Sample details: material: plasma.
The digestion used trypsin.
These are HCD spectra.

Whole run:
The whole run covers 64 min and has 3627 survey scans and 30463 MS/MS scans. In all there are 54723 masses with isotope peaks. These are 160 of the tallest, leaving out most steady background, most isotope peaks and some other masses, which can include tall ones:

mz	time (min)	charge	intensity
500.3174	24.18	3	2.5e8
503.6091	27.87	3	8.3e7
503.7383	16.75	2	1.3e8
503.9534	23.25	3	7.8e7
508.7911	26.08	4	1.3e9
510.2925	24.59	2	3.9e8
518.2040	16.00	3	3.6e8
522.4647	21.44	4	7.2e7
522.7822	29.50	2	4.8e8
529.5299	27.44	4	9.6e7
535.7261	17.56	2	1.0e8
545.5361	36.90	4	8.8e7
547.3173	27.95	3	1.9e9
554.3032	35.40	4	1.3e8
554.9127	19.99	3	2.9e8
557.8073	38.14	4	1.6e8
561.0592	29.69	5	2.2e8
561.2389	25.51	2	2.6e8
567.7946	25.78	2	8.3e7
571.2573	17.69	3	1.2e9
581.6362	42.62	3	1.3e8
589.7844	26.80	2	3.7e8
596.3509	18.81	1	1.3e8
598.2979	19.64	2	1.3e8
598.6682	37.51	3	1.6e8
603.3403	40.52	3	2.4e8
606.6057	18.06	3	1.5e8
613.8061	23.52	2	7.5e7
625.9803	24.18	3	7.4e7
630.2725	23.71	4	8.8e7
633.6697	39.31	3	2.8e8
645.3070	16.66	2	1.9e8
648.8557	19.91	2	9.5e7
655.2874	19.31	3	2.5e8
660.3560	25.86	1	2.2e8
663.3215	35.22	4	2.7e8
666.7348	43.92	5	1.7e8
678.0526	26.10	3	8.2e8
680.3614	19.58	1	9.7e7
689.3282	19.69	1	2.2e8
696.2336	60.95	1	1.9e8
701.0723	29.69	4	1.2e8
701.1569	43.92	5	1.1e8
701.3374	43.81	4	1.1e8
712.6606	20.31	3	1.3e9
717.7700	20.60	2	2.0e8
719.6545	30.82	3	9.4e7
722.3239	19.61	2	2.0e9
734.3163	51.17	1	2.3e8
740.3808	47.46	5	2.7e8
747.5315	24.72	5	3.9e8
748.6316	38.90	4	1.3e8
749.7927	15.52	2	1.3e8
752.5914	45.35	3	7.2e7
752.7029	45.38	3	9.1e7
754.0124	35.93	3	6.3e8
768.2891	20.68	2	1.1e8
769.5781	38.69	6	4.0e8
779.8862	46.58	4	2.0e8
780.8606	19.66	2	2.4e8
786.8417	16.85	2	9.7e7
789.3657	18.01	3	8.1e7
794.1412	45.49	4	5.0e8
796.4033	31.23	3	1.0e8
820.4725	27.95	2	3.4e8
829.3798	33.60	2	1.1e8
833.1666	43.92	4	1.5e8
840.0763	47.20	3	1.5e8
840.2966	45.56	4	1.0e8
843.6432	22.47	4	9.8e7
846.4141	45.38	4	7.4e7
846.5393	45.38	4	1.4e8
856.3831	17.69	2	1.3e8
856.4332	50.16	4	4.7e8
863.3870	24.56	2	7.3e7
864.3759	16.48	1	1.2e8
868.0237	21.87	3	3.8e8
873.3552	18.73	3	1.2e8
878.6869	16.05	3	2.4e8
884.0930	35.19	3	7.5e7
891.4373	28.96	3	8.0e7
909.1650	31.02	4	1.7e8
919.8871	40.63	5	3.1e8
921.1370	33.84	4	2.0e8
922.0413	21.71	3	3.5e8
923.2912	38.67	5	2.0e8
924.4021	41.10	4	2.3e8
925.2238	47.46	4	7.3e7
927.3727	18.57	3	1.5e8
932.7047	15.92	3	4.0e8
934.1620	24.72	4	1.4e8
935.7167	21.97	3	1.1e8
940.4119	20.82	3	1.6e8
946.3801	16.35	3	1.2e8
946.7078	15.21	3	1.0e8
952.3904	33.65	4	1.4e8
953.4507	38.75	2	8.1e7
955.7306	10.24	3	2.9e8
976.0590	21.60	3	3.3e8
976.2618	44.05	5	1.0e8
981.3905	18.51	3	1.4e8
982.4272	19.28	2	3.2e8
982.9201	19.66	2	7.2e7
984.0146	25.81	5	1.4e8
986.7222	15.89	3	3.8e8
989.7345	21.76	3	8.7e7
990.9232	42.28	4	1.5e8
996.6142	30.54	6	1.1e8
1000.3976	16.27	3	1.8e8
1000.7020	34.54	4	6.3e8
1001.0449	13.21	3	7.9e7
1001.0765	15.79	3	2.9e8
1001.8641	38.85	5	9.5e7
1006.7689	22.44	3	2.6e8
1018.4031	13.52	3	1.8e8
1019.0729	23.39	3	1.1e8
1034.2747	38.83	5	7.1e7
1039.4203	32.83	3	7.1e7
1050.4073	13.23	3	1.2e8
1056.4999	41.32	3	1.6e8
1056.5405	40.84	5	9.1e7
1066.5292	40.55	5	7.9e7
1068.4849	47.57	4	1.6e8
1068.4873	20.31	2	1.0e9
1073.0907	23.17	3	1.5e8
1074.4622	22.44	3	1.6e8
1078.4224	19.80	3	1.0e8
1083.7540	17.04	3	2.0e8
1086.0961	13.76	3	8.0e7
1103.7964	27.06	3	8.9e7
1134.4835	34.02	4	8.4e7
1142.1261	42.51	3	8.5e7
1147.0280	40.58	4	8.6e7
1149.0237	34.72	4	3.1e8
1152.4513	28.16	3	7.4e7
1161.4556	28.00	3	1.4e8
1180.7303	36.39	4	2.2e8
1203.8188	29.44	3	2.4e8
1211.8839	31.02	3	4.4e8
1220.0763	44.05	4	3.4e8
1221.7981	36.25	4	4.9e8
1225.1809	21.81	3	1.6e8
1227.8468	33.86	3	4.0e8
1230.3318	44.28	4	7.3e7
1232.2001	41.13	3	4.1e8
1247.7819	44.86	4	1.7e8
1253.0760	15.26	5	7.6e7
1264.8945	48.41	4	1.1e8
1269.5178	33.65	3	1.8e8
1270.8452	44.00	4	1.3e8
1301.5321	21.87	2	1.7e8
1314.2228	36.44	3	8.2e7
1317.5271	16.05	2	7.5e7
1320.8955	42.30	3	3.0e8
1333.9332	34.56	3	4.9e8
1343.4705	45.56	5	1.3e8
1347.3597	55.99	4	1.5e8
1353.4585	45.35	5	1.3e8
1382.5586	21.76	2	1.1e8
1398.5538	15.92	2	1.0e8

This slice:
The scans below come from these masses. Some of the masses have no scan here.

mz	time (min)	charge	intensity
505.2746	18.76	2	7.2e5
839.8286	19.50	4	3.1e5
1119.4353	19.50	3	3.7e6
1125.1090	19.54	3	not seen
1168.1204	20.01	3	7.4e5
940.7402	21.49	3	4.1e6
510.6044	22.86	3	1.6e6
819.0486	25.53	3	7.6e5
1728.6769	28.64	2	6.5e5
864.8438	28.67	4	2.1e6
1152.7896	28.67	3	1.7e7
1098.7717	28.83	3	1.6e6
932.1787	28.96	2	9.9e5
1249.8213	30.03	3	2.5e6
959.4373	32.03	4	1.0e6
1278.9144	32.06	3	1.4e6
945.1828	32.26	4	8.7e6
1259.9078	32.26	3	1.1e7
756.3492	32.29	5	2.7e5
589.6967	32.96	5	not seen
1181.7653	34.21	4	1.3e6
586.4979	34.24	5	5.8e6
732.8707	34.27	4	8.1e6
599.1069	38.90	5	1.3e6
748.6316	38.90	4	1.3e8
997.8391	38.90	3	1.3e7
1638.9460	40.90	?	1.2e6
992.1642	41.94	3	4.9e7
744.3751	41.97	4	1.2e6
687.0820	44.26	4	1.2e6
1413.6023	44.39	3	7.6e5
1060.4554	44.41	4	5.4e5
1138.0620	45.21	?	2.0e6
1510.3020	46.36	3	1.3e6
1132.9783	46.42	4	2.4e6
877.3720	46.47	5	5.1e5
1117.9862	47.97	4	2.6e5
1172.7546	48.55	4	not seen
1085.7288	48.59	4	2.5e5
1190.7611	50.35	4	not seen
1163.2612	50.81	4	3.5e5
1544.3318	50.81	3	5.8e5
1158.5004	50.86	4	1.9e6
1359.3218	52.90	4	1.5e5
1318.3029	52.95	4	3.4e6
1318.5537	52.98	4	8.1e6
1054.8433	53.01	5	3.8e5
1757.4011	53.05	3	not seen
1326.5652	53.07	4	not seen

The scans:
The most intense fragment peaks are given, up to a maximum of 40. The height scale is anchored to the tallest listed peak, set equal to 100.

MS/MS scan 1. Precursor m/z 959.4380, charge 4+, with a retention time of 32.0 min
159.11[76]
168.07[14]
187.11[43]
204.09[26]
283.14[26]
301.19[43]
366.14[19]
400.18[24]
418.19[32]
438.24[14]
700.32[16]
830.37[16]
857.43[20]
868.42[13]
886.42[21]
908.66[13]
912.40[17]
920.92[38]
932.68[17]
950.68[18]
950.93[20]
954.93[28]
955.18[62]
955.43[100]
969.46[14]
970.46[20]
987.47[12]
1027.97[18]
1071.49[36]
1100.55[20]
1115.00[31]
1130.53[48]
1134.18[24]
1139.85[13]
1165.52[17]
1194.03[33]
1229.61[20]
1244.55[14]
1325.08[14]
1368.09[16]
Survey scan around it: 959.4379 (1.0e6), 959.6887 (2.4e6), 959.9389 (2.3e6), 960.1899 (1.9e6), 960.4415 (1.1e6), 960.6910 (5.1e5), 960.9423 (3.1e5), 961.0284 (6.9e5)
Annotated peaks: none made
Candidates: unidentified

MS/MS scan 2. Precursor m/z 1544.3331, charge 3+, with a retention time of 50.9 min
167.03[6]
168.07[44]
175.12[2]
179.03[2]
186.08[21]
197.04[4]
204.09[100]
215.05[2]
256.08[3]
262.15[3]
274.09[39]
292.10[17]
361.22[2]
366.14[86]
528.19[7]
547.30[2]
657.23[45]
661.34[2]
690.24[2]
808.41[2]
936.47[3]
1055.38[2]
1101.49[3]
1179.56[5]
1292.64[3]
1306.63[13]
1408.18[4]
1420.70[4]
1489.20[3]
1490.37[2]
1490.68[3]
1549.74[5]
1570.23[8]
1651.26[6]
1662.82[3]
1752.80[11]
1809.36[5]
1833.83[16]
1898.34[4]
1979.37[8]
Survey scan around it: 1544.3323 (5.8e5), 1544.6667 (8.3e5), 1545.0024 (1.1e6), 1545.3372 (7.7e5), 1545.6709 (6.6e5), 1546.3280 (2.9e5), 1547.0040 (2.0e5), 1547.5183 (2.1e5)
Annotated peaks: y1 +R = 175.12 | y2 +S = 262.15 | y3 +V = 361.22 | y4 +W = 547.30 | y5 +N = 661.34 | y6 +F = 808.41 | y7 +Q = 936.47 | y9 +NE = 1179.56 | y10 +L = 1292.64 | y11 +Q = 1420.70 | y12 +E = 1549.74 | y13 +L = 1662.82 | HexNAc-2H2O oxonium = 168.07 | HexNAc-H2O oxonium = 186.08 | HexNAc oxonium = 204.09 | NeuAc-H2O oxonium = 274.09 | NeuAc oxonium = 292.10 | HexHexNAc oxonium = 366.14 | Hex2HexNAc oxonium = 528.19 | HexHexNAcNeuAc oxonium = 657.23 | Y1^2 = 1306.63 | Y2^2 = 1408.18 | Y3^2 = 1489.20 | Y4^2 = 1570.23 | Y5^2 = 1651.26
Candidates:
1. MLNTSSLLEQLNEQFNWVSR plus an N-glycan near 2222 Da; its composition is open (0.90)

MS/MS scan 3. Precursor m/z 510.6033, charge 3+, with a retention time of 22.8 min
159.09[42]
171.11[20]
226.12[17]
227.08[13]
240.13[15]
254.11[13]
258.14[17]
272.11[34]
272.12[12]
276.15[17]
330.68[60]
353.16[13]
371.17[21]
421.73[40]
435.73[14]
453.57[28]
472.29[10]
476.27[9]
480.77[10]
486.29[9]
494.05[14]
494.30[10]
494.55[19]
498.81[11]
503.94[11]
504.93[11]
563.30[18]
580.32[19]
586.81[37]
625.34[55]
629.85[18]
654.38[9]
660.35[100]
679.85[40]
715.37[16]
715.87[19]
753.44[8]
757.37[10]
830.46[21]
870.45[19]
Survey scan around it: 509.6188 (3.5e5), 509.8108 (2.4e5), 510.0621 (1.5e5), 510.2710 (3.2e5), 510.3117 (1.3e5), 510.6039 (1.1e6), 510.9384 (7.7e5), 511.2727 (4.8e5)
Annotated peaks: y2 +EK = 276.15 | y4 +SI = 476.27 | y5 +S = 563.30 | y6 +P = 660.35 | y6^2 = 330.68 | y8 +GL = 830.46 | y11^2 +SNK = 580.32 | y12^2 +V = 629.85 | b2 +C(pyrocam)K = 272.11 | b3 +V = 371.17 | b7 = 757.37 | b8 +L = 870.45 | b8^2 = 435.73 | y2-H2O = 258.14 | b3-H2O = 353.16 | p-NH3^3 = 504.93 | internal-GL = 171.11 | internal-PSS-H2O = 254.11 | internal-PSS = 272.12
Candidates:
1. C(pyrocam)KVSNKGLPSSIEK (0.75)

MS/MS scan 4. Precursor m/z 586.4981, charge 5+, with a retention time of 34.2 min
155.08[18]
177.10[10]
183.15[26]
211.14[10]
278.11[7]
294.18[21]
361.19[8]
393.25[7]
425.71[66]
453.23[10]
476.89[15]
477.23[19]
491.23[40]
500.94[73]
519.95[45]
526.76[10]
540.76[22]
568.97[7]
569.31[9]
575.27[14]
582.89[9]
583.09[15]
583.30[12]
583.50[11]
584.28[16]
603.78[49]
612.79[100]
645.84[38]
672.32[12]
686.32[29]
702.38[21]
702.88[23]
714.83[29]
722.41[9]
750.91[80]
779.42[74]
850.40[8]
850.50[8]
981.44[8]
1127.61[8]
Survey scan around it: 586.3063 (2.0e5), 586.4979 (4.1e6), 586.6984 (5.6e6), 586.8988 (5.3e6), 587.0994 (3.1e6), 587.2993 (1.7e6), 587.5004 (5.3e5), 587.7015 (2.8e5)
Annotated peaks: y2 +FK = 294.18 | y3 +V = 393.25 | y6 +DTI = 722.41 | y7 +K = 850.50 | y9 +NY = 1127.61 | y10^2 +Y = 645.84 | y11^2 +I = 702.38 | y12^2 +P = 750.91 | y12^3 = 500.94 | y13^2 +G = 779.42 | y13^3 = 519.95 | y14^3 +F = 568.97 | b7^2 = 361.19 | b8 +E = 850.40 | b8^2 = 425.71 | b9 +M = 981.44 | b9^2 = 491.23 | b10^2 +V = 540.76 | b11^2 +S = 584.28 | b12^2 +G = 612.79 | b13^2 +F = 686.32 | b14^2 +G = 714.83 | b14^3 = 476.89 | b11-H2O^2 = 575.27 | b12-H2O^2 = 603.78 | p-H2O^5 = 582.89 | p-NH3^5 = 583.09 | internal-GP = 155.08 | internal-PI-CO = 183.15 | internal-PI = 211.14 | internal-YN = 278.11 | b14^3 iso1 = 477.23 | y14^3 iso1 = 569.31 | p-NH3^5 iso1 = 583.30 | p-NH3^5 iso2 = 583.50 | y11^2 iso1 = 702.88
Candidates:
1. KPDVSHGEMVSGFGPIYNYKDTIVFK (0.99)

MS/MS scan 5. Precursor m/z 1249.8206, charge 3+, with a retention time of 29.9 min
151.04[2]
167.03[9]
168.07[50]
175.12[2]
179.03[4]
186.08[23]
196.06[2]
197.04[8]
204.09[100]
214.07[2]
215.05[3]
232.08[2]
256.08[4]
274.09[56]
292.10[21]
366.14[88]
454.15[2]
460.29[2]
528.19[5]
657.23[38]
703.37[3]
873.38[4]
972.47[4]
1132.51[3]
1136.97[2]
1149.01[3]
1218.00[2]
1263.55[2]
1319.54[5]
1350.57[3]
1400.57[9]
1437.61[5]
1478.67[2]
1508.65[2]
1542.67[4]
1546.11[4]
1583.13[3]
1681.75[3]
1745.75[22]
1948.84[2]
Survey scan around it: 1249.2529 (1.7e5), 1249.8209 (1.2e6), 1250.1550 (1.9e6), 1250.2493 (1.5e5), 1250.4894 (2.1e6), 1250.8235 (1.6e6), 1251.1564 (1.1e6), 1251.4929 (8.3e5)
Annotated peaks: none made
Candidates: no confident match

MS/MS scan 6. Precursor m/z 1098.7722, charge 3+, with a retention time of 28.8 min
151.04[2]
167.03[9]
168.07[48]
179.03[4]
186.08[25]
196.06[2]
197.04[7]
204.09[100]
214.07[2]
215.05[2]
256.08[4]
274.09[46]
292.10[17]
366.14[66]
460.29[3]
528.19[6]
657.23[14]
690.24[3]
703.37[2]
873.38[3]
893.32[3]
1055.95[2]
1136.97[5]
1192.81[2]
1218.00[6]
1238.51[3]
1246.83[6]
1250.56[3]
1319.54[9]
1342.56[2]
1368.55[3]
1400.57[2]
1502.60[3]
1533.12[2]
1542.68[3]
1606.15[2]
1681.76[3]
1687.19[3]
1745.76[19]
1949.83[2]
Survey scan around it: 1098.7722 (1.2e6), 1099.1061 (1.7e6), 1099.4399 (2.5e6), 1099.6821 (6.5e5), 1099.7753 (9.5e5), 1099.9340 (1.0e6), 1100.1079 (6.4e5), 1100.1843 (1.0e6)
Annotated peaks: none made
Candidates: unknown

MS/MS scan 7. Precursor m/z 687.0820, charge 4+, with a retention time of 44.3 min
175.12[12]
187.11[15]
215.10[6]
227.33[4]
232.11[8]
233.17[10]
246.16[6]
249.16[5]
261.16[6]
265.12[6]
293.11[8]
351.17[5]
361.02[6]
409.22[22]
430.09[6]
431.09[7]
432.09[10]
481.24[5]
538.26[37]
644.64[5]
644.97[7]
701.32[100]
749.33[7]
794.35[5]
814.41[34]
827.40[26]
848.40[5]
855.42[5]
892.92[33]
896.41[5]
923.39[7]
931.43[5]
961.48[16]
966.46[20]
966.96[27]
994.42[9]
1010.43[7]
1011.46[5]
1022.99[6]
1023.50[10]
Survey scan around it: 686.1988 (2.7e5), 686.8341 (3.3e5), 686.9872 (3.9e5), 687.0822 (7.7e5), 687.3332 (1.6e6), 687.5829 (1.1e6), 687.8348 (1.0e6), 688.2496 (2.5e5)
Annotated peaks: y1 +R = 175.12 | y2 +A = 246.16 | y3 +Y = 409.22 | y4 +E = 538.26 | y5 +Y = 701.32 | y5^2 = 351.17 | y6 +L = 814.41 | y7 +F = 961.48 | y7^2 = 481.24 | b2 +DV = 215.10 | b7 = 794.35 | b8 +E = 923.39 | b9 +A = 994.42 | b15^2 = 827.40 | b16^2 +M = 892.92 | b17^2 +F = 966.46 | b17^3 = 644.64 | b18^2 +L = 1022.99 | a2 = 187.11 | internal-CK = 232.11 | internal-FL-CO = 233.17 | internal-FL = 261.16 | internal-YE-CO = 265.12 | internal-YE = 293.11 | b17^3 iso1 = 644.97 | b17^2 iso1 = 966.96 | b18^2 iso1 = 1023.50
Candidates:
1. DVCKNYAEAKDVFLGMFLYEYAR (0.99)

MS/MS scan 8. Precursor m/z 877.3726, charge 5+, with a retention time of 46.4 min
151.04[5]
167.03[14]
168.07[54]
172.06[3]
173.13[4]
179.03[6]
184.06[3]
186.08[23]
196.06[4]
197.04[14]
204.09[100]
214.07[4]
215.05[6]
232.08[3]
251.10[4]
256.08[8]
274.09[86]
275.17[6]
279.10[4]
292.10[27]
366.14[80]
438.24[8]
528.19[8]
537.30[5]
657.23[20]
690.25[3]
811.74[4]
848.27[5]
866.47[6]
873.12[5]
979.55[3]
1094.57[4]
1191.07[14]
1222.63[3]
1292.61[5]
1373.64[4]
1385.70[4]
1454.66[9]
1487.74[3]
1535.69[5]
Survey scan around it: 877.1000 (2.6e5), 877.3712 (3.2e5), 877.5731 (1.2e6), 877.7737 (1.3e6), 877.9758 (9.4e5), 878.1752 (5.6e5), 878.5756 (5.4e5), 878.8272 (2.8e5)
Annotated peaks: y3 +GAK = 275.17 | y4 +Y = 438.24 | y5 +V = 537.30 | y8 +SEL = 866.47 | y9 +I = 979.55 | y10 +D = 1094.57 | y11 +Q = 1222.63 | y12 +Y = 1385.70 | a2 = 173.13 | HexNAc-2H2O oxonium = 168.07 | HexNAc-H2O oxonium = 186.08 | HexNAc oxonium = 204.09 | NeuAc-H2O oxonium = 274.09 | NeuAc oxonium = 292.10 | HexHexNAc oxonium = 366.14 | Hex2HexNAc oxonium = 528.19 | HexHexNAcNeuAc oxonium = 657.23 | Y1^2 = 1191.07 | Y2^2 = 1292.61 | Y3^2 = 1373.64 | Y4^2 = 1454.66 | Y5^2 = 1535.69
Candidates:
1. SLTFN(HexNAc4Hex5NeuAc2)ETYQDISELVYGAK (0.90)

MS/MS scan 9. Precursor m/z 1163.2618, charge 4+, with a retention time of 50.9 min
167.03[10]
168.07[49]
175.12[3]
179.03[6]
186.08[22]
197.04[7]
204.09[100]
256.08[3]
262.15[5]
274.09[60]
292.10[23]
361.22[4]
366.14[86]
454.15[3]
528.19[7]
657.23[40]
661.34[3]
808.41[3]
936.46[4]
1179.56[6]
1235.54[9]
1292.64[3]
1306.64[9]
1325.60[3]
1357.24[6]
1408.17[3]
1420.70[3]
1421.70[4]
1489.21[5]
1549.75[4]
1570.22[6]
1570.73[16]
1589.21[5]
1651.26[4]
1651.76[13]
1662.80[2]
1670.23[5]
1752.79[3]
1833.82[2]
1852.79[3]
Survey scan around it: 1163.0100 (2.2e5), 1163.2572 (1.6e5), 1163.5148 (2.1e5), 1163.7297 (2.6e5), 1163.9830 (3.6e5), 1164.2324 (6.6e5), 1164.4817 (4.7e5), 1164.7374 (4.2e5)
Annotated peaks: y1 +R = 175.12 | y2 +S = 262.15 | y3 +V = 361.22 | y5 +NW = 661.34 | y6 +F = 808.41 | y7 +Q = 936.46 | y9 +NE = 1179.56 | y10 +L = 1292.64 | y11 +Q = 1420.70 | y12 +E = 1549.75 | y13 +L = 1662.80 | HexNAc-2H2O oxonium = 168.07 | HexNAc-H2O oxonium = 186.08 | HexNAc oxonium = 204.09 | HexHexNAc oxonium = 366.14 | Hex2HexNAc oxonium = 528.19 | Y1^2 = 1306.64 | Y2^2 = 1408.17 | Y3^2 = 1489.21 | Y4^2 = 1570.22 | Y5^2 = 1651.26 | y11 iso1 = 1421.70 | Y4^2 iso1 = 1570.73 | Y5^2 iso1 = 1651.76
Candidates:
1. MLNTSSLLEQLNEQFNWVSR with an N-glycan of about 2239 Da, composition not settled, taking the precursor as the M+2 isotope peak (0.90)

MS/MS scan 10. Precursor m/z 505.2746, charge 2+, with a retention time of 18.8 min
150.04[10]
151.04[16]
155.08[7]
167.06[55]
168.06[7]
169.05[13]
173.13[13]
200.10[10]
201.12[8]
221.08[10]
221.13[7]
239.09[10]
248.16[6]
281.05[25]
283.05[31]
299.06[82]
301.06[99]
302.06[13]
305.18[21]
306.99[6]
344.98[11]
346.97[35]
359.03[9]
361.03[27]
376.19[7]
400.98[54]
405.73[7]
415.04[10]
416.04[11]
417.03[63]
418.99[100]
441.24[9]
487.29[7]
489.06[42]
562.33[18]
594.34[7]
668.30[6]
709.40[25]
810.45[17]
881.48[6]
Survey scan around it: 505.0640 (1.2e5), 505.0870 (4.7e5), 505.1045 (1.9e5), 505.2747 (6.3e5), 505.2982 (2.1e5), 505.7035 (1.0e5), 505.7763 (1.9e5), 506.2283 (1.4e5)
Annotated peaks: y3 +TGK = 305.18 | y5 +TR = 562.33 | y6 +F = 709.40 | y7 +T = 810.45 | y7^2 = 405.73 | y8 +A = 881.48 | y8^2 = 441.24 | b3 +GAA = 200.10
Candidates:
1. GAATFTRTGK (0.90)

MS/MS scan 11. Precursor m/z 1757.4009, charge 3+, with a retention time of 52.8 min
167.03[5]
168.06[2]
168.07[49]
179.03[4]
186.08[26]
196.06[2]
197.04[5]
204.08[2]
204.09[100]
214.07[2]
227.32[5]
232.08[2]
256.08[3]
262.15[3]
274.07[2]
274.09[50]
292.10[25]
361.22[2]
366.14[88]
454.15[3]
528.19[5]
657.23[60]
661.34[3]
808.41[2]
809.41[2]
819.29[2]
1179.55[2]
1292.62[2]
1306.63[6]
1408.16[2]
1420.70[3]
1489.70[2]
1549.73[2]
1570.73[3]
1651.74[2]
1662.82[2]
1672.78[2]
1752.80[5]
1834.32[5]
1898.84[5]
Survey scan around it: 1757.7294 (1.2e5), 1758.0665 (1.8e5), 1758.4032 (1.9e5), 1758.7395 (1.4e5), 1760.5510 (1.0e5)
Annotated peaks: none made
Candidates: unidentified

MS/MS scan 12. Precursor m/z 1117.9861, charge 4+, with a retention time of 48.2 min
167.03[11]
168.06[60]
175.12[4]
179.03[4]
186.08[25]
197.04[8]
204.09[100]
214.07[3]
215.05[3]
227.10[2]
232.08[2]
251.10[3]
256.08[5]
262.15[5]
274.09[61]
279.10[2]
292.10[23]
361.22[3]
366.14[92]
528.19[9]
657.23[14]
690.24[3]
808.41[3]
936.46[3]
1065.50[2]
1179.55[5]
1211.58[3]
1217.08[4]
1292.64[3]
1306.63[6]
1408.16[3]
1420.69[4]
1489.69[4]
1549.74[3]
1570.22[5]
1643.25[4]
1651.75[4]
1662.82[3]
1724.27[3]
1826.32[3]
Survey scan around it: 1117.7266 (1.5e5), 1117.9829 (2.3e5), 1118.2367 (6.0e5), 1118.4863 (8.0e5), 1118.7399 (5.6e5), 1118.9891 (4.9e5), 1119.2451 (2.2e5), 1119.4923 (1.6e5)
Annotated peaks: y1 +R = 175.12 | y2 +S = 262.15 | y3 +V = 361.22 | y6 +FNW = 808.41 | y7 +Q = 936.46 | y8 +E = 1065.50 | y9 +N = 1179.55 | y10 +L = 1292.64 | y11 +Q = 1420.69 | y12 +E = 1549.74 | y13 +L = 1662.82 | HexNAc-2H2O oxonium = 168.06 | HexNAc-H2O oxonium = 186.08 | HexNAc oxonium = 204.09 | NeuAc-H2O oxonium = 274.09 | NeuAc oxonium = 292.10 | HexHexNAc oxonium = 366.14 | Hex2HexNAc oxonium = 528.19 | HexHexNAcNeuAc oxonium = 657.23 | Y1^2 = 1306.63 | Y2^2 = 1408.16 | Y4^2 = 1570.22
Candidates:
1. MLN(HexNAc4Hex5Fuc1NeuAc1)TSSLLEQLNEQFNWVSR (0.90)

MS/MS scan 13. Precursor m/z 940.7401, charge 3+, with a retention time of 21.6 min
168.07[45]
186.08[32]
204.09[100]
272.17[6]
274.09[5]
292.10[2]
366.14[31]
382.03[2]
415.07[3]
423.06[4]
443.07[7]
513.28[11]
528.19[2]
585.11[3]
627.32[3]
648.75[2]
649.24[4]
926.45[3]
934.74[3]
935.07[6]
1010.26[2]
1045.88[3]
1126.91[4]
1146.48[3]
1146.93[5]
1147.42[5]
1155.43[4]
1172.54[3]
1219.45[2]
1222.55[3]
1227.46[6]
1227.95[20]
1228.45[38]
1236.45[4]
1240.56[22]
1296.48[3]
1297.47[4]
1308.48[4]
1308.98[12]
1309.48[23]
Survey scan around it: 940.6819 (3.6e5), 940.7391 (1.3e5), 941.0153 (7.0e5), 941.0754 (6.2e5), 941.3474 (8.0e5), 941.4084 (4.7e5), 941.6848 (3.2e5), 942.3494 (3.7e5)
Annotated peaks: none made
Candidates: no reliable match

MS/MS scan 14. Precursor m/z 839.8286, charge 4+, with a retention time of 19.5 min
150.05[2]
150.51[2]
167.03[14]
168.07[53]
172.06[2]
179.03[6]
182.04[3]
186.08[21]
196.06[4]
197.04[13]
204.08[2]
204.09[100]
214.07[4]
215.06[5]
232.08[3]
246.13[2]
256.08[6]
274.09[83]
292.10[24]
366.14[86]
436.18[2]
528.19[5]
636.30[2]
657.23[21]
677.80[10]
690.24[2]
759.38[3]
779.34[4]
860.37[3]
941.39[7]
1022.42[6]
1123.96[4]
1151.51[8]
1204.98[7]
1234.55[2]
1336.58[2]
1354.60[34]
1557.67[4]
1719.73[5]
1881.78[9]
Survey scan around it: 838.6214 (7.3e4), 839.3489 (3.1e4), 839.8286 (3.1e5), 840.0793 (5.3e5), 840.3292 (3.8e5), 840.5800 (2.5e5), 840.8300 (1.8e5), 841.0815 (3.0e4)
Annotated peaks: y3 +C(cam)EK = 436.18 | y5 +SI = 636.30 | a2 = 246.13 | HexNAc-2H2O oxonium = 168.07 | HexNAc-H2O oxonium = 186.08 | HexNAc oxonium = 204.09 | NeuAc-H2O oxonium = 274.09 | NeuAc oxonium = 292.10 | HexHexNAc oxonium = 366.14 | Hex2HexNAc oxonium = 528.19 | HexHexNAcNeuAc oxonium = 657.23 | Y1^2 = 677.80 | Y2^2 = 779.34 | Y3^2 = 860.37 | Y4^2 = 941.39 | Y5^2 = 1022.42 | Y0 = 1151.51 | Y1 = 1354.60 | Y2 = 1557.67 | Y3 = 1719.73 | Y4 = 1881.78
Candidates:
1. C(cam)IN(HexNAc4Hex5NeuAc2)QSIC(cam)EK (0.90)

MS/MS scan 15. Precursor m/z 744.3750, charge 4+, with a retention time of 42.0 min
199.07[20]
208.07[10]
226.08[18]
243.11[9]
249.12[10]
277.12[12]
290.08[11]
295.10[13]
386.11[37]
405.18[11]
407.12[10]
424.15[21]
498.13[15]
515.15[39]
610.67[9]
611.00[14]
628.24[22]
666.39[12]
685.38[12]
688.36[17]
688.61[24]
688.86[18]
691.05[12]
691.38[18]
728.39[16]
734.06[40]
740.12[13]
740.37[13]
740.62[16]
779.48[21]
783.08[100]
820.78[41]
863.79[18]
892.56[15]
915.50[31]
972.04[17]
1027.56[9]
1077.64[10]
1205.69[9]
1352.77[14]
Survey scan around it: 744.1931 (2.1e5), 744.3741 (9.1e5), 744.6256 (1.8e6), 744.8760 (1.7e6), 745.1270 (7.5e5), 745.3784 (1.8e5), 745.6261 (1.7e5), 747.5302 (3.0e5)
Annotated peaks: y5 = 666.39 | y6 +L = 779.48 | y7 +L = 892.56 | y9 +NA = 1077.64 | y10 +Q = 1205.69 | y11 +F = 1352.77 | y15^2 = 915.50 | y15^3 = 610.67 | y16^2 +L = 972.04 | y17^3 +Q = 691.05 | y18^3 +E = 734.06 | y19^3 +F = 783.08 | y20^3 +L = 820.78 | y21^3 +E = 863.79 | b2 +(pyro)-QN = 226.08 | b3 +C(cam) = 386.11 | b4 +E = 515.15 | b5 +L = 628.24 | y17-NH3^2 = 1027.56 | b2-H2O = 208.07 | b4-NH3 = 498.13 | p-NH3^4 = 740.12 | internal-QN = 243.11 | internal-FE-CO = 249.12 | internal-FE = 277.12 | internal-C(cam)E = 290.08 | internal-FEQ = 405.18 | y15^3 iso1 = 611.00 | y17^3 iso1 = 691.38 | p-NH3^4 iso1 = 740.37 | p-NH3^4 iso2 = 740.62
Candidates:
1. (pyro)-QNC(cam)ELFEQLGEYKFQNALLVRYTK (0.99)

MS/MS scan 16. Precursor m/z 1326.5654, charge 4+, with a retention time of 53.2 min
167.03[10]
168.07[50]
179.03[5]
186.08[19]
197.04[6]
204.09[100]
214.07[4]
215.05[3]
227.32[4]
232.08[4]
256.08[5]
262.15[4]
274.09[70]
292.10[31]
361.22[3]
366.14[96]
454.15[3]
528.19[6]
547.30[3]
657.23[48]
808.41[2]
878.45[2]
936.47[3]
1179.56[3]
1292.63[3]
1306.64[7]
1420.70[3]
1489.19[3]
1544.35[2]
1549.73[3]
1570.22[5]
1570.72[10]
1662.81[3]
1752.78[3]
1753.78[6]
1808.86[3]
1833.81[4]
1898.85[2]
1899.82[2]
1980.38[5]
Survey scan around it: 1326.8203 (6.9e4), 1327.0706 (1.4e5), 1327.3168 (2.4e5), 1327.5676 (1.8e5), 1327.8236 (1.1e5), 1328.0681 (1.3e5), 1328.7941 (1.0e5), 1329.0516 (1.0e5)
Annotated peaks: y2 +SR = 262.15 | y3 +V = 361.22 | y4 +W = 547.30 | y6 +FN = 808.41 | y7 +Q = 936.47 | y9 +NE = 1179.56 | y10 +L = 1292.63 | y11 +Q = 1420.70 | y12 +E = 1549.73 | y13 +L = 1662.81 | HexNAc-2H2O oxonium = 168.07 | HexNAc-H2O oxonium = 186.08 | HexNAc oxonium = 204.09 | NeuAc-H2O oxonium = 274.09 | NeuAc oxonium = 292.10 | HexHexNAc oxonium = 366.14 | Hex2HexNAc oxonium = 528.19 | HexHexNAcNeuAc oxonium = 657.23 | Y1^2 = 1306.64 | Y3^2 = 1489.19 | Y4^2 = 1570.22 | Y4^2 iso1 = 1570.72
Candidates:
1. MLNTSSLLEQLNEQFNWVSR with an N-glycan of about 2894 Da, composition not settled (0.90)

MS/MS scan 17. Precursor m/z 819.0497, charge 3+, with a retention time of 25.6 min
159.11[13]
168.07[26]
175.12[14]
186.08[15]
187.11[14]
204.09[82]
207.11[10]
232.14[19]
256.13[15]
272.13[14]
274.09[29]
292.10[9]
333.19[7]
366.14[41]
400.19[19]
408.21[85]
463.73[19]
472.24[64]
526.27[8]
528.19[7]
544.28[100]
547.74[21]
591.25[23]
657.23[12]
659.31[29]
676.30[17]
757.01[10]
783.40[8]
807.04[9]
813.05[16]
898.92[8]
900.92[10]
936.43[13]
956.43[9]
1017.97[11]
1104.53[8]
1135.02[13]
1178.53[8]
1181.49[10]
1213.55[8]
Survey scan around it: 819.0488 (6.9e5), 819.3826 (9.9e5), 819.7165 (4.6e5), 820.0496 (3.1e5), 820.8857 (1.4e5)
Annotated peaks: y1 +R = 175.12 | y2 +G = 232.14 | y3 +T = 333.19 | y5 +PN = 544.28 | y6 +D = 659.31 | y7^2 +R = 408.21 | y8^2 +Q = 472.24 | y9^2 +C(triox) = 547.74 | y10 +S = 1181.49 | y10^2 = 591.25 | y12^2 +GL = 676.30 | y16^2 = 900.92 | y17^2 +A = 936.43 | y18^2 +Y = 1017.97 | y20^2 +SF = 1135.02 | y20^3 = 757.01 | y21^2 +S = 1178.53 | b2 +VS = 187.11 | b7 = 783.40 | b10 +GTY = 1104.53 | b16^2 = 898.92 | b17^2 +D = 956.43 | y5-H2O = 526.27 | y8-NH3^2 = 463.73 | b3-H2O = 256.13 | a2 = 159.11 | p-H2O^3 = 813.05 | internal-RD = 272.13 | internal-QRD = 400.19
Candidates:
1. VSSFYAKGTYGLSC(triox)QRDPNTGR (0.85)

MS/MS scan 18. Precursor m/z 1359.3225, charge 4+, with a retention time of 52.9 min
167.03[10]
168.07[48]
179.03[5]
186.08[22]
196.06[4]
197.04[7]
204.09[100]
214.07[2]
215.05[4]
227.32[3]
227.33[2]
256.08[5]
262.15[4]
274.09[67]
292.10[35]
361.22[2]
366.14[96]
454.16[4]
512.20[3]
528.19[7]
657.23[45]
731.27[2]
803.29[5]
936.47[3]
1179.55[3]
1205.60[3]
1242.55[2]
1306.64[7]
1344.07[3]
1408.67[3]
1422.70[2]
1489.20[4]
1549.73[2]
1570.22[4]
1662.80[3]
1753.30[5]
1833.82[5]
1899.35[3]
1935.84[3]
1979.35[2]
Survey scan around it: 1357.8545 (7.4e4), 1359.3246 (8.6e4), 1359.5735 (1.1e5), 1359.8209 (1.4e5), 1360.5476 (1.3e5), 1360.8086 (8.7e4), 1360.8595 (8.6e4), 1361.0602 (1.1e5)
Annotated peaks: y2 +SR = 262.15 | y3 +V = 361.22 | y7 = 936.47 | y9 +NE = 1179.55 | y12 +EQL = 1549.73 | HexNAc-2H2O oxonium = 168.07 | HexNAc-H2O oxonium = 186.08 | HexNAc oxonium = 204.09 | NeuAc-H2O oxonium = 274.09 | NeuAc oxonium = 292.10 | HexHexNAc oxonium = 366.14 | HexHexNAcFuc oxonium = 512.20 | Hex2HexNAc oxonium = 528.19 | HexHexNAcNeuAc oxonium = 657.23 | Y1^2 = 1306.64 | Y3^2 = 1489.20 | Y4^2 = 1570.22
Candidates:
1. MLNTSSLLEQLNEQFNWVSR with an N-glycan of about 3024 Da, composition not settled, taking the precursor as the M+1 isotope peak (0.90)

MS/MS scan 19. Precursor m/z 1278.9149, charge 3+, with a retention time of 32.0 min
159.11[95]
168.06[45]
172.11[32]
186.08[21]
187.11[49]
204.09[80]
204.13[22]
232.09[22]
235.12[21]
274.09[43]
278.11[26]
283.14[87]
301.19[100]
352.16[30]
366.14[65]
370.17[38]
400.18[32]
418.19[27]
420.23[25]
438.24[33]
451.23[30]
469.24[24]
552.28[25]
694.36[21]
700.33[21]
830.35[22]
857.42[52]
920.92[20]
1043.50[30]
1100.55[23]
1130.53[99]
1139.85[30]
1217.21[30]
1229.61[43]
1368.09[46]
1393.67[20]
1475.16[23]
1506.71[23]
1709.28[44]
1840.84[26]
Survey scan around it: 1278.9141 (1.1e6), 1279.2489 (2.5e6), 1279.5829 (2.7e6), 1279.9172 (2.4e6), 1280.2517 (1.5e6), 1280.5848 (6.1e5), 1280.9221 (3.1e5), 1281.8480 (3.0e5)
Annotated peaks: none made
Candidates: no confident match

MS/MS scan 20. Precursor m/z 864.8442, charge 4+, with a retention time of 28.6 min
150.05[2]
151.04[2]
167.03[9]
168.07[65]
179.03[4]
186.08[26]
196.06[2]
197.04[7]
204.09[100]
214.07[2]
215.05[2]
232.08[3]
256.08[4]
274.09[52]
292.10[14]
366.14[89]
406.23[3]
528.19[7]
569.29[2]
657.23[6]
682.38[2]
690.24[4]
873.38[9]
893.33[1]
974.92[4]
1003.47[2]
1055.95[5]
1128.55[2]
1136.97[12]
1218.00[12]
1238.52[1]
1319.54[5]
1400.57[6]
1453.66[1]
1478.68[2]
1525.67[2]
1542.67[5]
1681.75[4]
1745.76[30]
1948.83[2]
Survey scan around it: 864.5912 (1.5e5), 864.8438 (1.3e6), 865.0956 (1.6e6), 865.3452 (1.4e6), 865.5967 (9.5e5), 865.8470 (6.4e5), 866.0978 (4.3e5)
Annotated peaks: y4 = 406.23 | y5 +Y = 569.29 | y6 +L = 682.38 | y9 +SSM(ox) = 1003.47 | HexNAc-2H2O oxonium = 168.07 | HexNAc-H2O oxonium = 186.08 | HexNAc oxonium = 204.09 | NeuAc-H2O oxonium = 274.09 | NeuAc oxonium = 292.10 | HexHexNAc oxonium = 366.14 | Hex2HexNAc oxonium = 528.19 | HexHexNAcNeuAc oxonium = 657.23 | Y1^2 = 873.38 | Y2^2 = 974.92 | Y3^2 = 1055.95 | Y4^2 = 1136.97 | Y5^2 = 1218.00 | Y0 = 1542.67 | Y1 = 1745.76 | Y2 = 1948.83
Candidates:
1. YDFN(HexNAc4Hex5NeuAc1)SSM(ox)LYSTAK (0.90)

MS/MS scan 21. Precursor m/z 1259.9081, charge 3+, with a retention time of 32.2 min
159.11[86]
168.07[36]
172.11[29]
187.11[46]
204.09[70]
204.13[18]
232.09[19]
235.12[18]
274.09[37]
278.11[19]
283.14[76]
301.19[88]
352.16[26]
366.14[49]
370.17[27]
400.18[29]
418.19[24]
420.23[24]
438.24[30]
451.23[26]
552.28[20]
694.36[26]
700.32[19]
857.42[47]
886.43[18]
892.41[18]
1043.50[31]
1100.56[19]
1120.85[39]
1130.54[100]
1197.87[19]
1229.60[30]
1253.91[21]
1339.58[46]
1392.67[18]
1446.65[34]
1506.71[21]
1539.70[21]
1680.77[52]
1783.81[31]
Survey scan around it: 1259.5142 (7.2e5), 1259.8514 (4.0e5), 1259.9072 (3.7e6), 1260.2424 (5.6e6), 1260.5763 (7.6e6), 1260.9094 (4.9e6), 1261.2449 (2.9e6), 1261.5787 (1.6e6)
Annotated peaks: y2 +GK = 204.13 | y3 +P = 301.19 | y4 +H = 438.24 | y6 +QQ = 694.36 | y7 +Y = 857.42 | y8 +W = 1043.50 | y9 +S = 1130.54 | y10 +V = 1229.60 | y11 +Y = 1392.67 | y12 +N = 1506.71 | y15 +GGY = 1783.81 | y15^2 = 892.41 | y24^2 = 1339.58 | y26^2 +TI = 1446.65 | y28^2 +SV = 1539.70 | y31^2 +PGQ = 1680.77 | y34^3 +SGS = 1197.87 | b2 +SV = 187.11 | b5 +SGS = 418.19 | b8 +PGQ = 700.32 | b10 +SV = 886.43 | b12 +TI = 1100.56 | y4-H2O = 420.23 | b5-H2O = 400.18 | a2 = 159.11 | p-H2O^3 = 1253.91 | internal-SGS = 232.09 | internal-HP = 235.12 | internal-YN = 278.11 | internal-PGQ = 283.14 | internal-SPGQ = 370.17
Candidates:
1. SVSGSPGQSVTISC(cam)TGTSSDVGGYNYVSWYQQHPGK (0.90)

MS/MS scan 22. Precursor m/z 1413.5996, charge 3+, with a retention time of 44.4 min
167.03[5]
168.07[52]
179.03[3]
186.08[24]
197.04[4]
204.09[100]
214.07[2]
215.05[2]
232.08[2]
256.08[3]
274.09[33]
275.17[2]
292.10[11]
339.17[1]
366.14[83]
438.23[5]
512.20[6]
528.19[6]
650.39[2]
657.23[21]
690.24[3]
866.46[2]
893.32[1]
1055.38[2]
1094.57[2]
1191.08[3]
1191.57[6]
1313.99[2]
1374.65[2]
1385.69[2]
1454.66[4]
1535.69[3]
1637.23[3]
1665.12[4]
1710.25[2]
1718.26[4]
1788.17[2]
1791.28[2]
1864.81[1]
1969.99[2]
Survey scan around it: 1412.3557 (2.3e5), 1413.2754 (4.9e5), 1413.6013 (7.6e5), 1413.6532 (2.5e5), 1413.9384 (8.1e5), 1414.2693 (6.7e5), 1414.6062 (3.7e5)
Annotated peaks: y3 +GAK = 275.17 | y4 +Y = 438.23 | y6 +LV = 650.39 | y8 +SE = 866.46 | y10 +DI = 1094.57 | y12 +YQ = 1385.69 | HexNAc-2H2O oxonium = 168.07 | HexNAc-H2O oxonium = 186.08 | HexNAc oxonium = 204.09 | NeuAc-H2O oxonium = 274.09 | NeuAc oxonium = 292.10 | HexHexNAc oxonium = 366.14 | HexHexNAcFuc oxonium = 512.20 | Hex2HexNAc oxonium = 528.19 | HexHexNAcNeuAc oxonium = 657.23 | Y1^2 = 1191.08 | Y4^2 = 1454.66 | Y5^2 = 1535.69 | Y1^2 iso1 = 1191.57
Candidates:
1. SLTFN(HexNAc4Hex5Fuc1NeuAc1)ETYQDISELVYGAK as its M+1 isotope (0.90)

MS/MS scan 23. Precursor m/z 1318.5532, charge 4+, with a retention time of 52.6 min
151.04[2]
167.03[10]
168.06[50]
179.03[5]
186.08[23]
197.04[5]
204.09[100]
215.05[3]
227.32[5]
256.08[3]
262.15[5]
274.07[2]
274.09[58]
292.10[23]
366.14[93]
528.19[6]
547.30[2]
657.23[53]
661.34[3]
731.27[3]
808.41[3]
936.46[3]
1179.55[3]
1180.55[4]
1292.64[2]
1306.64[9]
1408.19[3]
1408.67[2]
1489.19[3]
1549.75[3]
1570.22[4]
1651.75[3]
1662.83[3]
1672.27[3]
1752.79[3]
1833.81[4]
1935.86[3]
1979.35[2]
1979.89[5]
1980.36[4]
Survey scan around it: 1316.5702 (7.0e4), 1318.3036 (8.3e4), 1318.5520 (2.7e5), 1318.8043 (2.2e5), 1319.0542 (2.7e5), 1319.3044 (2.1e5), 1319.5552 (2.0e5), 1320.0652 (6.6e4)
Annotated peaks: y2 +SR = 262.15 | y4 +WV = 547.30 | y5 +N = 661.34 | y6 +F = 808.41 | y7 +Q = 936.46 | y9 +NE = 1179.55 | y10 +L = 1292.64 | y12 +EQ = 1549.75 | y13 +L = 1662.83 | HexNAc-2H2O oxonium = 168.06 | HexNAc-H2O oxonium = 186.08 | HexNAc oxonium = 204.09 | NeuAc-H2O oxonium = 274.09 | NeuAc oxonium = 292.10 | HexHexNAc oxonium = 366.14 | Hex2HexNAc oxonium = 528.19 | HexHexNAcNeuAc oxonium = 657.23 | Y1^2 = 1306.64 | Y2^2 = 1408.19 | Y3^2 = 1489.19 | Y4^2 = 1570.22 | y9 iso1 = 1180.55
Candidates:
1. MLN(HexNAc5Hex6NeuAc3)TSSLLEQLNEQFNWVSR as its M+1 isotope (0.90)

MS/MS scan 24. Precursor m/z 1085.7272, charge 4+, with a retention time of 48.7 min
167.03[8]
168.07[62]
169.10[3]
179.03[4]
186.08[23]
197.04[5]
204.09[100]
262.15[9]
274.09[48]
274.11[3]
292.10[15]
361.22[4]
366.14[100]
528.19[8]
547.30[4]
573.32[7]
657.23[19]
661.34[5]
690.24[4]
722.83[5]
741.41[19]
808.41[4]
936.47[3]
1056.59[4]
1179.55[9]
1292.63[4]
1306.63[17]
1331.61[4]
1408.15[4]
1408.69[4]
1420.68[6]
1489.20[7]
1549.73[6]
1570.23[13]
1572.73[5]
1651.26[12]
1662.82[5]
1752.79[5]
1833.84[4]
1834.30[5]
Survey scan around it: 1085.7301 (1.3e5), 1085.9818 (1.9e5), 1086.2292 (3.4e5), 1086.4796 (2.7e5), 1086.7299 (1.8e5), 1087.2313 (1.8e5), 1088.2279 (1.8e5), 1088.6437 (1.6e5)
Annotated peaks: y2 +SR = 262.15 | y3 +V = 361.22 | y4 +W = 547.30 | y5 +N = 661.34 | y6 +F = 808.41 | y7 +Q = 936.47 | y9 +NE = 1179.55 | y10 +L = 1292.63 | y11 +Q = 1420.68 | y12 +E = 1549.73 | y13 +L = 1662.82 | HexNAc-2H2O oxonium = 168.07 | HexNAc-H2O oxonium = 186.08 | HexNAc oxonium = 204.09 | HexHexNAc oxonium = 366.14 | Hex2HexNAc oxonium = 528.19 | Y1^2 = 1306.63 | Y3^2 = 1489.20 | Y4^2 = 1570.23 | Y5^2 = 1651.26
Candidates:
1. MLNTSSLLEQLNEQFNWVSR, glycosylated (about 1931 Da of glycan, composition uncertain) (0.90)

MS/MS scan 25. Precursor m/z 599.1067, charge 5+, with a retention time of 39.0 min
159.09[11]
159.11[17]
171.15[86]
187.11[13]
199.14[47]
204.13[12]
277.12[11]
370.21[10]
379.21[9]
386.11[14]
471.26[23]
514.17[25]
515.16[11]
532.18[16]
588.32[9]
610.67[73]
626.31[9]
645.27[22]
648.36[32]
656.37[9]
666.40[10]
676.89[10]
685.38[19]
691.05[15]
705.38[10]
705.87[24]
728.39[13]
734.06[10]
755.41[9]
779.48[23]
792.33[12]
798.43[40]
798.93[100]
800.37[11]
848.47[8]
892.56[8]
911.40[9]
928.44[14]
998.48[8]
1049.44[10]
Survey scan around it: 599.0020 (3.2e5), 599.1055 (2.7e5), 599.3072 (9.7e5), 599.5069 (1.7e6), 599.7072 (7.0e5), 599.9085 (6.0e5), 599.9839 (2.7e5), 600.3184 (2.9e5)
Compared with scan 15, this peptide measures about 17.03 Da heavier. Shared peaks include scan 15's y5, y6, y7, y15^3, y17^3 and y18^3. Shifted by that mass: that scan's b4 to 532.18, b5 to 645.27.
Annotated peaks: y5 = 666.40 | y6 +L = 779.48 | y7 +L = 892.56 | y11^2 = 676.89 | y15^3 = 610.67 | y16^3 +L = 648.36 | y17^3 +Q = 691.05 | y18^3 +E = 734.06 | b4 = 532.18 | b5 +L = 645.27 | b6 +F = 792.33 | b8 +EQ = 1049.44 | b3-NH3 = 386.11 | b4-H2O = 514.17 | b4-NH3 = 515.16
Candidates:
1. QNC(cam)ELFEQLGEYKFQNALLVRYTK (0.90)

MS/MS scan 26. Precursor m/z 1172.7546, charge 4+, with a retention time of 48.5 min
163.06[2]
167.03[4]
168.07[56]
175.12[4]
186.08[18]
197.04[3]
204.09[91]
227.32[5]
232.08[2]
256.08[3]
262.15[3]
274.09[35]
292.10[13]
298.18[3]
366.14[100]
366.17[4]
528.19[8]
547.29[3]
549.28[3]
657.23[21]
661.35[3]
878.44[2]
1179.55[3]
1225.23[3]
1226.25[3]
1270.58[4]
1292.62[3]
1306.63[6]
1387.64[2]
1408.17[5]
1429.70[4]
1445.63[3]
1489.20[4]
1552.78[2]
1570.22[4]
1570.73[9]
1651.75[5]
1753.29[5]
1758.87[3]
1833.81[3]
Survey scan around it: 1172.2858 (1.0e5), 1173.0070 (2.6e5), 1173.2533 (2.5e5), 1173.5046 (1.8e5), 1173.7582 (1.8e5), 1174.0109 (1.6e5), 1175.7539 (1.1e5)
Annotated peaks: y1 +R = 175.12 | y2 +S = 262.15 | y4 +WV = 547.29 | y5 +N = 661.35 | y9 = 1179.55 | y10 +L = 1292.62 | y14-NH3 = 1758.87 | HexNAc-2H2O oxonium = 168.07 | HexNAc-H2O oxonium = 186.08 | HexNAc oxonium = 204.09 | NeuAc-H2O oxonium = 274.09 | NeuAc oxonium = 292.10 | HexHexNAc oxonium = 366.14 | Hex2HexNAc oxonium = 528.19 | HexHexNAcNeuAc oxonium = 657.23 | Y1+Fuc^2 = 1387.64 | Y2+Fuc^2 = 1489.20
Candidates:
1. M(ox)LNTSSLLEQLNEQFNWVSR plus an N-glycan near 2263 Da; its composition is open (0.90)

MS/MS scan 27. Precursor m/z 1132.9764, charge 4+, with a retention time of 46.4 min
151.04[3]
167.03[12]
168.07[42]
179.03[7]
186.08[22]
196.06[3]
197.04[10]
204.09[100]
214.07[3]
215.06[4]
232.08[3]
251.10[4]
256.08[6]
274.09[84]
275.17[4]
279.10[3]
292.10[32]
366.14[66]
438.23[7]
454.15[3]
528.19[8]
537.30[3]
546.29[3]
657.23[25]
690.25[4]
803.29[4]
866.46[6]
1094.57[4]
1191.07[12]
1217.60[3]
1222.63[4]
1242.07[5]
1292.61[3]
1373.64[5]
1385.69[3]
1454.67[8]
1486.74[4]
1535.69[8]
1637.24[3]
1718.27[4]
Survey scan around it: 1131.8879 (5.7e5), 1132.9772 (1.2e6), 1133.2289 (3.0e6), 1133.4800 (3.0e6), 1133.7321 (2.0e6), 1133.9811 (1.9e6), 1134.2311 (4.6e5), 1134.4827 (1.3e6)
Annotated peaks: y3 +GAK = 275.17 | y4 +Y = 438.23 | y5 +V = 537.30 | y8 +SEL = 866.46 | y10 +DI = 1094.57 | y11 +Q = 1222.63 | y12 +Y = 1385.69 | y13 +T = 1486.74 | HexNAc-2H2O oxonium = 168.07 | HexNAc-H2O oxonium = 186.08 | HexNAc oxonium = 204.09 | NeuAc-H2O oxonium = 274.09 | NeuAc oxonium = 292.10 | HexHexNAc oxonium = 366.14 | Hex2HexNAc oxonium = 528.19 | HexHexNAcNeuAc oxonium = 657.23 | Y1^2 = 1191.07 | Y2^2 = 1292.61 | Y3^2 = 1373.64 | Y4^2 = 1454.67 | Y5^2 = 1535.69
Candidates:
1. SLTFN(HexNAc4Hex5Fuc1NeuAc2)ETYQDISELVYGAK (0.90)

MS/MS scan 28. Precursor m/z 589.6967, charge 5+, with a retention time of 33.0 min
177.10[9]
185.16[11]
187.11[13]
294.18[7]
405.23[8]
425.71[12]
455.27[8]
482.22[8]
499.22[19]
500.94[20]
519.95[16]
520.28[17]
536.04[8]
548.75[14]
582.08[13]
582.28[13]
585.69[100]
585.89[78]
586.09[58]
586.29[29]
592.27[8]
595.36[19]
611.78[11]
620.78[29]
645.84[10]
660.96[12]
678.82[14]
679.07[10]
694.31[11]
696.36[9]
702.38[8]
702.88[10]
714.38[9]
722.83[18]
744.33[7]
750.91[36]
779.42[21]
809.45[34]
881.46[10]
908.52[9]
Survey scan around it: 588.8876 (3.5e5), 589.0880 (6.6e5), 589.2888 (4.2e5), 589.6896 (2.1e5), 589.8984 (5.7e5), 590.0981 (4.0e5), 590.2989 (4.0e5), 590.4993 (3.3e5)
Relative to scan 4, this peptide measures about 15.99 Da heavier. Shared peaks include scan 4's b8^2, y2, y10^2, y11^2, y12^2, y12^3, y13^2 and y13^3. Shifted by that mass, divided by the ion's charge: scan 4's b9^2 to 499.22, b10^2 to 548.75, b11^2 to 592.27, b12^2 to 620.78, b13^2 to 694.31.
Annotated peaks: y2 +FK = 294.18 | y10^2 = 645.84 | y11^2 +I = 702.38 | y12^2 +P = 750.91 | y12^3 = 500.94 | y13^2 +G = 779.42 | y13^3 = 519.95 | y15^2 +GF = 881.46 | b8^2 = 425.71 | b9^2 +M(ox) = 499.22 | b10^2 +V = 548.75 | b11^2 +S = 592.27 | b12^2 +G = 620.78 | b13^2 +F = 694.31 | b14^2 +G = 722.83 | b14^3 = 482.22 | b12-H2O^2 = 611.78 | p-H2O^5 = 586.09 | p-NH3^5 = 586.29 | internal-VS = 187.11 | y13^3 iso1 = 520.28 | y11^2 iso1 = 702.88
Candidates:
1. KPDVSHGEM(ox)VSGFGPIYNYKDTIVFK (0.90)

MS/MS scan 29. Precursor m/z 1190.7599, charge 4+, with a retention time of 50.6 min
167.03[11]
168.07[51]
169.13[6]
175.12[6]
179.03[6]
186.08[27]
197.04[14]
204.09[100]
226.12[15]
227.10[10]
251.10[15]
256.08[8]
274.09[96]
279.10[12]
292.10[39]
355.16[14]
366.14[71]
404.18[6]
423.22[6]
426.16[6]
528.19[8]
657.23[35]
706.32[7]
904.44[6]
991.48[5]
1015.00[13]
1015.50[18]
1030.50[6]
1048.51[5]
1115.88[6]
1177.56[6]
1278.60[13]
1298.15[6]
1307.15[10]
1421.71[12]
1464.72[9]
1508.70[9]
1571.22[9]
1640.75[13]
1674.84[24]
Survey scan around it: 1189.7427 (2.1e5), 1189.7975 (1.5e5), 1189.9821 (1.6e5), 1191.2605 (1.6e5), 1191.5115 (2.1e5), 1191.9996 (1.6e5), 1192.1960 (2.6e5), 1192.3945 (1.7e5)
Annotated peaks: none made
Candidates: none found

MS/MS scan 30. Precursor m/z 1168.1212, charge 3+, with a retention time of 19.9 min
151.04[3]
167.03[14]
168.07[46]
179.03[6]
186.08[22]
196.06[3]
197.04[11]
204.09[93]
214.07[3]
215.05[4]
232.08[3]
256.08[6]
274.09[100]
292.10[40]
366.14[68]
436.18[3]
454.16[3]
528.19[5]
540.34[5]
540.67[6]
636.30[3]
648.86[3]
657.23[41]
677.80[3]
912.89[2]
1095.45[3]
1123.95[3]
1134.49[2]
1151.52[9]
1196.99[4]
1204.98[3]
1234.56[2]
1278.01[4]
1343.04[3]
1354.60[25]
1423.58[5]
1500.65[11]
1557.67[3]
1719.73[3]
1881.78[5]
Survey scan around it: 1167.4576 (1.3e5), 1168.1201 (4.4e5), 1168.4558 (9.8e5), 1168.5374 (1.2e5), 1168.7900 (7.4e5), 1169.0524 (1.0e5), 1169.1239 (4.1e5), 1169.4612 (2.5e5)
Annotated peaks: y3 +C(cam)EK = 436.18 | y5 +SI = 636.30 | HexNAc-2H2O oxonium = 168.07 | HexNAc-H2O oxonium = 186.08 | HexNAc oxonium = 204.09 | NeuAc-H2O oxonium = 274.09 | NeuAc oxonium = 292.10 | HexHexNAc oxonium = 366.14 | Hex2HexNAc oxonium = 528.19 | HexHexNAcNeuAc oxonium = 657.23 | Y1^2 = 677.80 | Y0 = 1151.52 | Y1 = 1354.60 | Y1+Fuc = 1500.65 | Y2 = 1557.67 | Y3 = 1719.73 | Y4 = 1881.78
Candidates:
1. C(cam)IN(HexNAc4Hex5Fuc1NeuAc2)QSIC(cam)EK (0.90)

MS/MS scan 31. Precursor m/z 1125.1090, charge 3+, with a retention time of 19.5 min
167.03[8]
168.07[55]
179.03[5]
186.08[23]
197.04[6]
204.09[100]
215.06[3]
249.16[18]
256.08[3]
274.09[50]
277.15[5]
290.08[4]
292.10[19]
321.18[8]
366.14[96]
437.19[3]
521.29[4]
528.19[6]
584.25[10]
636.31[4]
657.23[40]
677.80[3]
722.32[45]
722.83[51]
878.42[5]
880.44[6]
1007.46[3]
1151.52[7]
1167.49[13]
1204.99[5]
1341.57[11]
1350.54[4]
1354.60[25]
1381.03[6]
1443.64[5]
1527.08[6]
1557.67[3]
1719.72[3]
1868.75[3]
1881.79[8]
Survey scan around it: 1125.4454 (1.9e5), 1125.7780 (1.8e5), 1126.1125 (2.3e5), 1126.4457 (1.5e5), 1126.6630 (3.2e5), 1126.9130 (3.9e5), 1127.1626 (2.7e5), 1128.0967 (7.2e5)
Annotated peaks: y5 = 636.31 | y7 +NQ = 878.42 | HexNAc-2H2O oxonium = 168.07 | HexNAc-H2O oxonium = 186.08 | HexNAc oxonium = 204.09 | NeuAc-H2O oxonium = 274.09 | NeuAc oxonium = 292.10 | HexHexNAc oxonium = 366.14 | Hex2HexNAc oxonium = 528.19 | HexHexNAcNeuAc oxonium = 657.23 | Y1^2 = 677.80 | Y0 = 1151.52 | Y1 = 1354.60 | Y2 = 1557.67 | Y3 = 1719.72 | Y4 = 1881.79 | internal-C(cam)E = 290.08
Candidates:
1. C(cam)INQSIC(cam)EK carrying about 2222 Da of N-glycan of unsettled composition (0.90)

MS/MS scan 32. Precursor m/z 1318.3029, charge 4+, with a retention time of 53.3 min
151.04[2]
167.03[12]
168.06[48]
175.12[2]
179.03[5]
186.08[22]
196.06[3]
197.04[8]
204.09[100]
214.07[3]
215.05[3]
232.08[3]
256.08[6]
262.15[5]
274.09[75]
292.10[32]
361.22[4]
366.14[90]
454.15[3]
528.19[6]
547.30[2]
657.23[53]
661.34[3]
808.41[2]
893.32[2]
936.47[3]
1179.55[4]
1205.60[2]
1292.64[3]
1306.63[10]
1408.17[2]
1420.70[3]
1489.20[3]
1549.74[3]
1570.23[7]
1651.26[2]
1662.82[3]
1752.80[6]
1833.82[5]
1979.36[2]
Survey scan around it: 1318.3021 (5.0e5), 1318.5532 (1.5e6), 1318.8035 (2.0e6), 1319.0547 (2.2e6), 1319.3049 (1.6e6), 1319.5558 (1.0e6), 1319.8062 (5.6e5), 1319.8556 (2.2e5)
Annotated peaks: y1 +R = 175.12 | y2 +S = 262.15 | y3 +V = 361.22 | y4 +W = 547.30 | y5 +N = 661.34 | y6 +F = 808.41 | y7 +Q = 936.47 | y9 +NE = 1179.55 | y10 +L = 1292.64 | y11 +Q = 1420.70 | y12 +E = 1549.74 | y13 +L = 1662.82 | HexNAc-2H2O oxonium = 168.06 | HexNAc-H2O oxonium = 186.08 | HexNAc oxonium = 204.09 | NeuAc-H2O oxonium = 274.09 | NeuAc oxonium = 292.10 | HexHexNAc oxonium = 366.14 | Hex2HexNAc oxonium = 528.19 | HexHexNAcNeuAc oxonium = 657.23 | Y1^2 = 1306.63 | Y2^2 = 1408.17 | Y3^2 = 1489.20 | Y4^2 = 1570.23 | Y5^2 = 1651.26
Candidates:
1. MLN(HexNAc5Hex6NeuAc3)TSSLLEQLNEQFNWVSR (0.90)

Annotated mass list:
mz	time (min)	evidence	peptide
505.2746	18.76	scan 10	GAATFTRTGK
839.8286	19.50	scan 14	C(cam)IN(HexNAc4Hex5NeuAc2)QSIC(cam)EK
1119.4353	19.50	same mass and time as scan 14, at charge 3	C(cam)IN(HexNAc4Hex5NeuAc2)QSIC(cam)EK
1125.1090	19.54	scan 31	C(cam)INQSIC(cam)EK with an N-glycan of about 2222 Da, composition not settled
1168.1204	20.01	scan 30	C(cam)IN(HexNAc4Hex5Fuc1NeuAc2)QSIC(cam)EK
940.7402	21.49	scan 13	unlabelled
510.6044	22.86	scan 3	C(pyrocam)KVSNKGLPSSIEK (uncertain)
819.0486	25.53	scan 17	VSSFYAKGTYGLSC(triox)QRDPNTGR
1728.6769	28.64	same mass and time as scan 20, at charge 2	YDFN(HexNAc4Hex5NeuAc1)SSM(ox)LYSTAK
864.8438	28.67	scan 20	YDFN(HexNAc4Hex5NeuAc1)SSM(ox)LYSTAK
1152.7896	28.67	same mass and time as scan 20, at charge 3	YDFN(HexNAc4Hex5NeuAc1)SSM(ox)LYSTAK
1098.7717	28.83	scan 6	unlabelled
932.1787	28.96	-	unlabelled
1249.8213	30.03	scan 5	unlabelled
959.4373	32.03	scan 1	unlabelled
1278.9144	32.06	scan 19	unlabelled
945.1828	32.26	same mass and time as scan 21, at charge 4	SVSGSPGQSVTISC(cam)TGTSSDVGGYNYVSWYQQHPGK
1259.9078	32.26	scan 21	SVSGSPGQSVTISC(cam)TGTSSDVGGYNYVSWYQQHPGK
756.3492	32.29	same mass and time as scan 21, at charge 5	SVSGSPGQSVTISC(cam)TGTSSDVGGYNYVSWYQQHPGK
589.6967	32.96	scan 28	KPDVSHGEM(ox)VSGFGPIYNYKDTIVFK
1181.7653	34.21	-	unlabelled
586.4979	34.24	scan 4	KPDVSHGEMVSGFGPIYNYKDTIVFK
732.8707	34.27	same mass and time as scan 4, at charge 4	KPDVSHGEMVSGFGPIYNYKDTIVFK
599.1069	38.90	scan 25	QNC(cam)ELFEQLGEYKFQNALLVRYTK
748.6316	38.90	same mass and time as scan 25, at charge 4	QNC(cam)ELFEQLGEYKFQNALLVRYTK
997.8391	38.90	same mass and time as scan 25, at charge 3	QNC(cam)ELFEQLGEYKFQNALLVRYTK
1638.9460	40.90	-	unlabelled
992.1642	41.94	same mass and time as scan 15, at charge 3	(pyro)-QNC(cam)ELFEQLGEYKFQNALLVRYTK
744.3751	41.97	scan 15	(pyro)-QNC(cam)ELFEQLGEYKFQNALLVRYTK
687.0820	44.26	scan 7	DVCKNYAEAKDVFLGMFLYEYAR
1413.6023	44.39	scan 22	SLTFN(HexNAc4Hex5Fuc1NeuAc1)ETYQDISELVYGAK as its M+1 isotope
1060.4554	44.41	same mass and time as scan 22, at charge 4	SLTFN(HexNAc4Hex5Fuc1NeuAc1)ETYQDISELVYGAK as its M+1 isotope
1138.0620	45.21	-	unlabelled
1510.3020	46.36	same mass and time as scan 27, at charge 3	SLTFN(HexNAc4Hex5Fuc1NeuAc2)ETYQDISELVYGAK
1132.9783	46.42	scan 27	SLTFN(HexNAc4Hex5Fuc1NeuAc2)ETYQDISELVYGAK
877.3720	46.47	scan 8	SLTFN(HexNAc4Hex5NeuAc2)ETYQDISELVYGAK
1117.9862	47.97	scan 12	MLN(HexNAc4Hex5Fuc1NeuAc1)TSSLLEQLNEQFNWVSR
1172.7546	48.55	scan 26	M(ox)LNTSSLLEQLNEQFNWVSR with an N-glycan of about 2263 Da, composition not settled
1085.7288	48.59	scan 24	MLNTSSLLEQLNEQFNWVSR plus an N-glycan near 1931 Da; its composition is open
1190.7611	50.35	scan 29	unlabelled
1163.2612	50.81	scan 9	MLNTSSLLEQLNEQFNWVSR, glycosylated (about 2239 Da of glycan, composition uncertain), taking the precursor as the M+2 isotope peak
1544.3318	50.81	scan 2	MLNTSSLLEQLNEQFNWVSR carrying about 2222 Da of N-glycan of unsettled composition
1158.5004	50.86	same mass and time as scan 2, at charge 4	MLNTSSLLEQLNEQFNWVSR plus an N-glycan near 2222 Da; its composition is open
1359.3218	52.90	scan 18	MLNTSSLLEQLNEQFNWVSR with an N-glycan of about 3024 Da, composition not settled, taking the precursor as the M+1 isotope peak
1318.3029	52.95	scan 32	MLN(HexNAc5Hex6NeuAc3)TSSLLEQLNEQFNWVSR
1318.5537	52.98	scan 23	MLN(HexNAc5Hex6NeuAc3)TSSLLEQLNEQFNWVSR as its M+1 isotope
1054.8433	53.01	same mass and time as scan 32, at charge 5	MLN(HexNAc5Hex6NeuAc3)TSSLLEQLNEQFNWVSR
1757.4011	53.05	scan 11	unlabelled
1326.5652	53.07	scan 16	MLNTSSLLEQLNEQFNWVSR plus an N-glycan near 2894 Da; its composition is open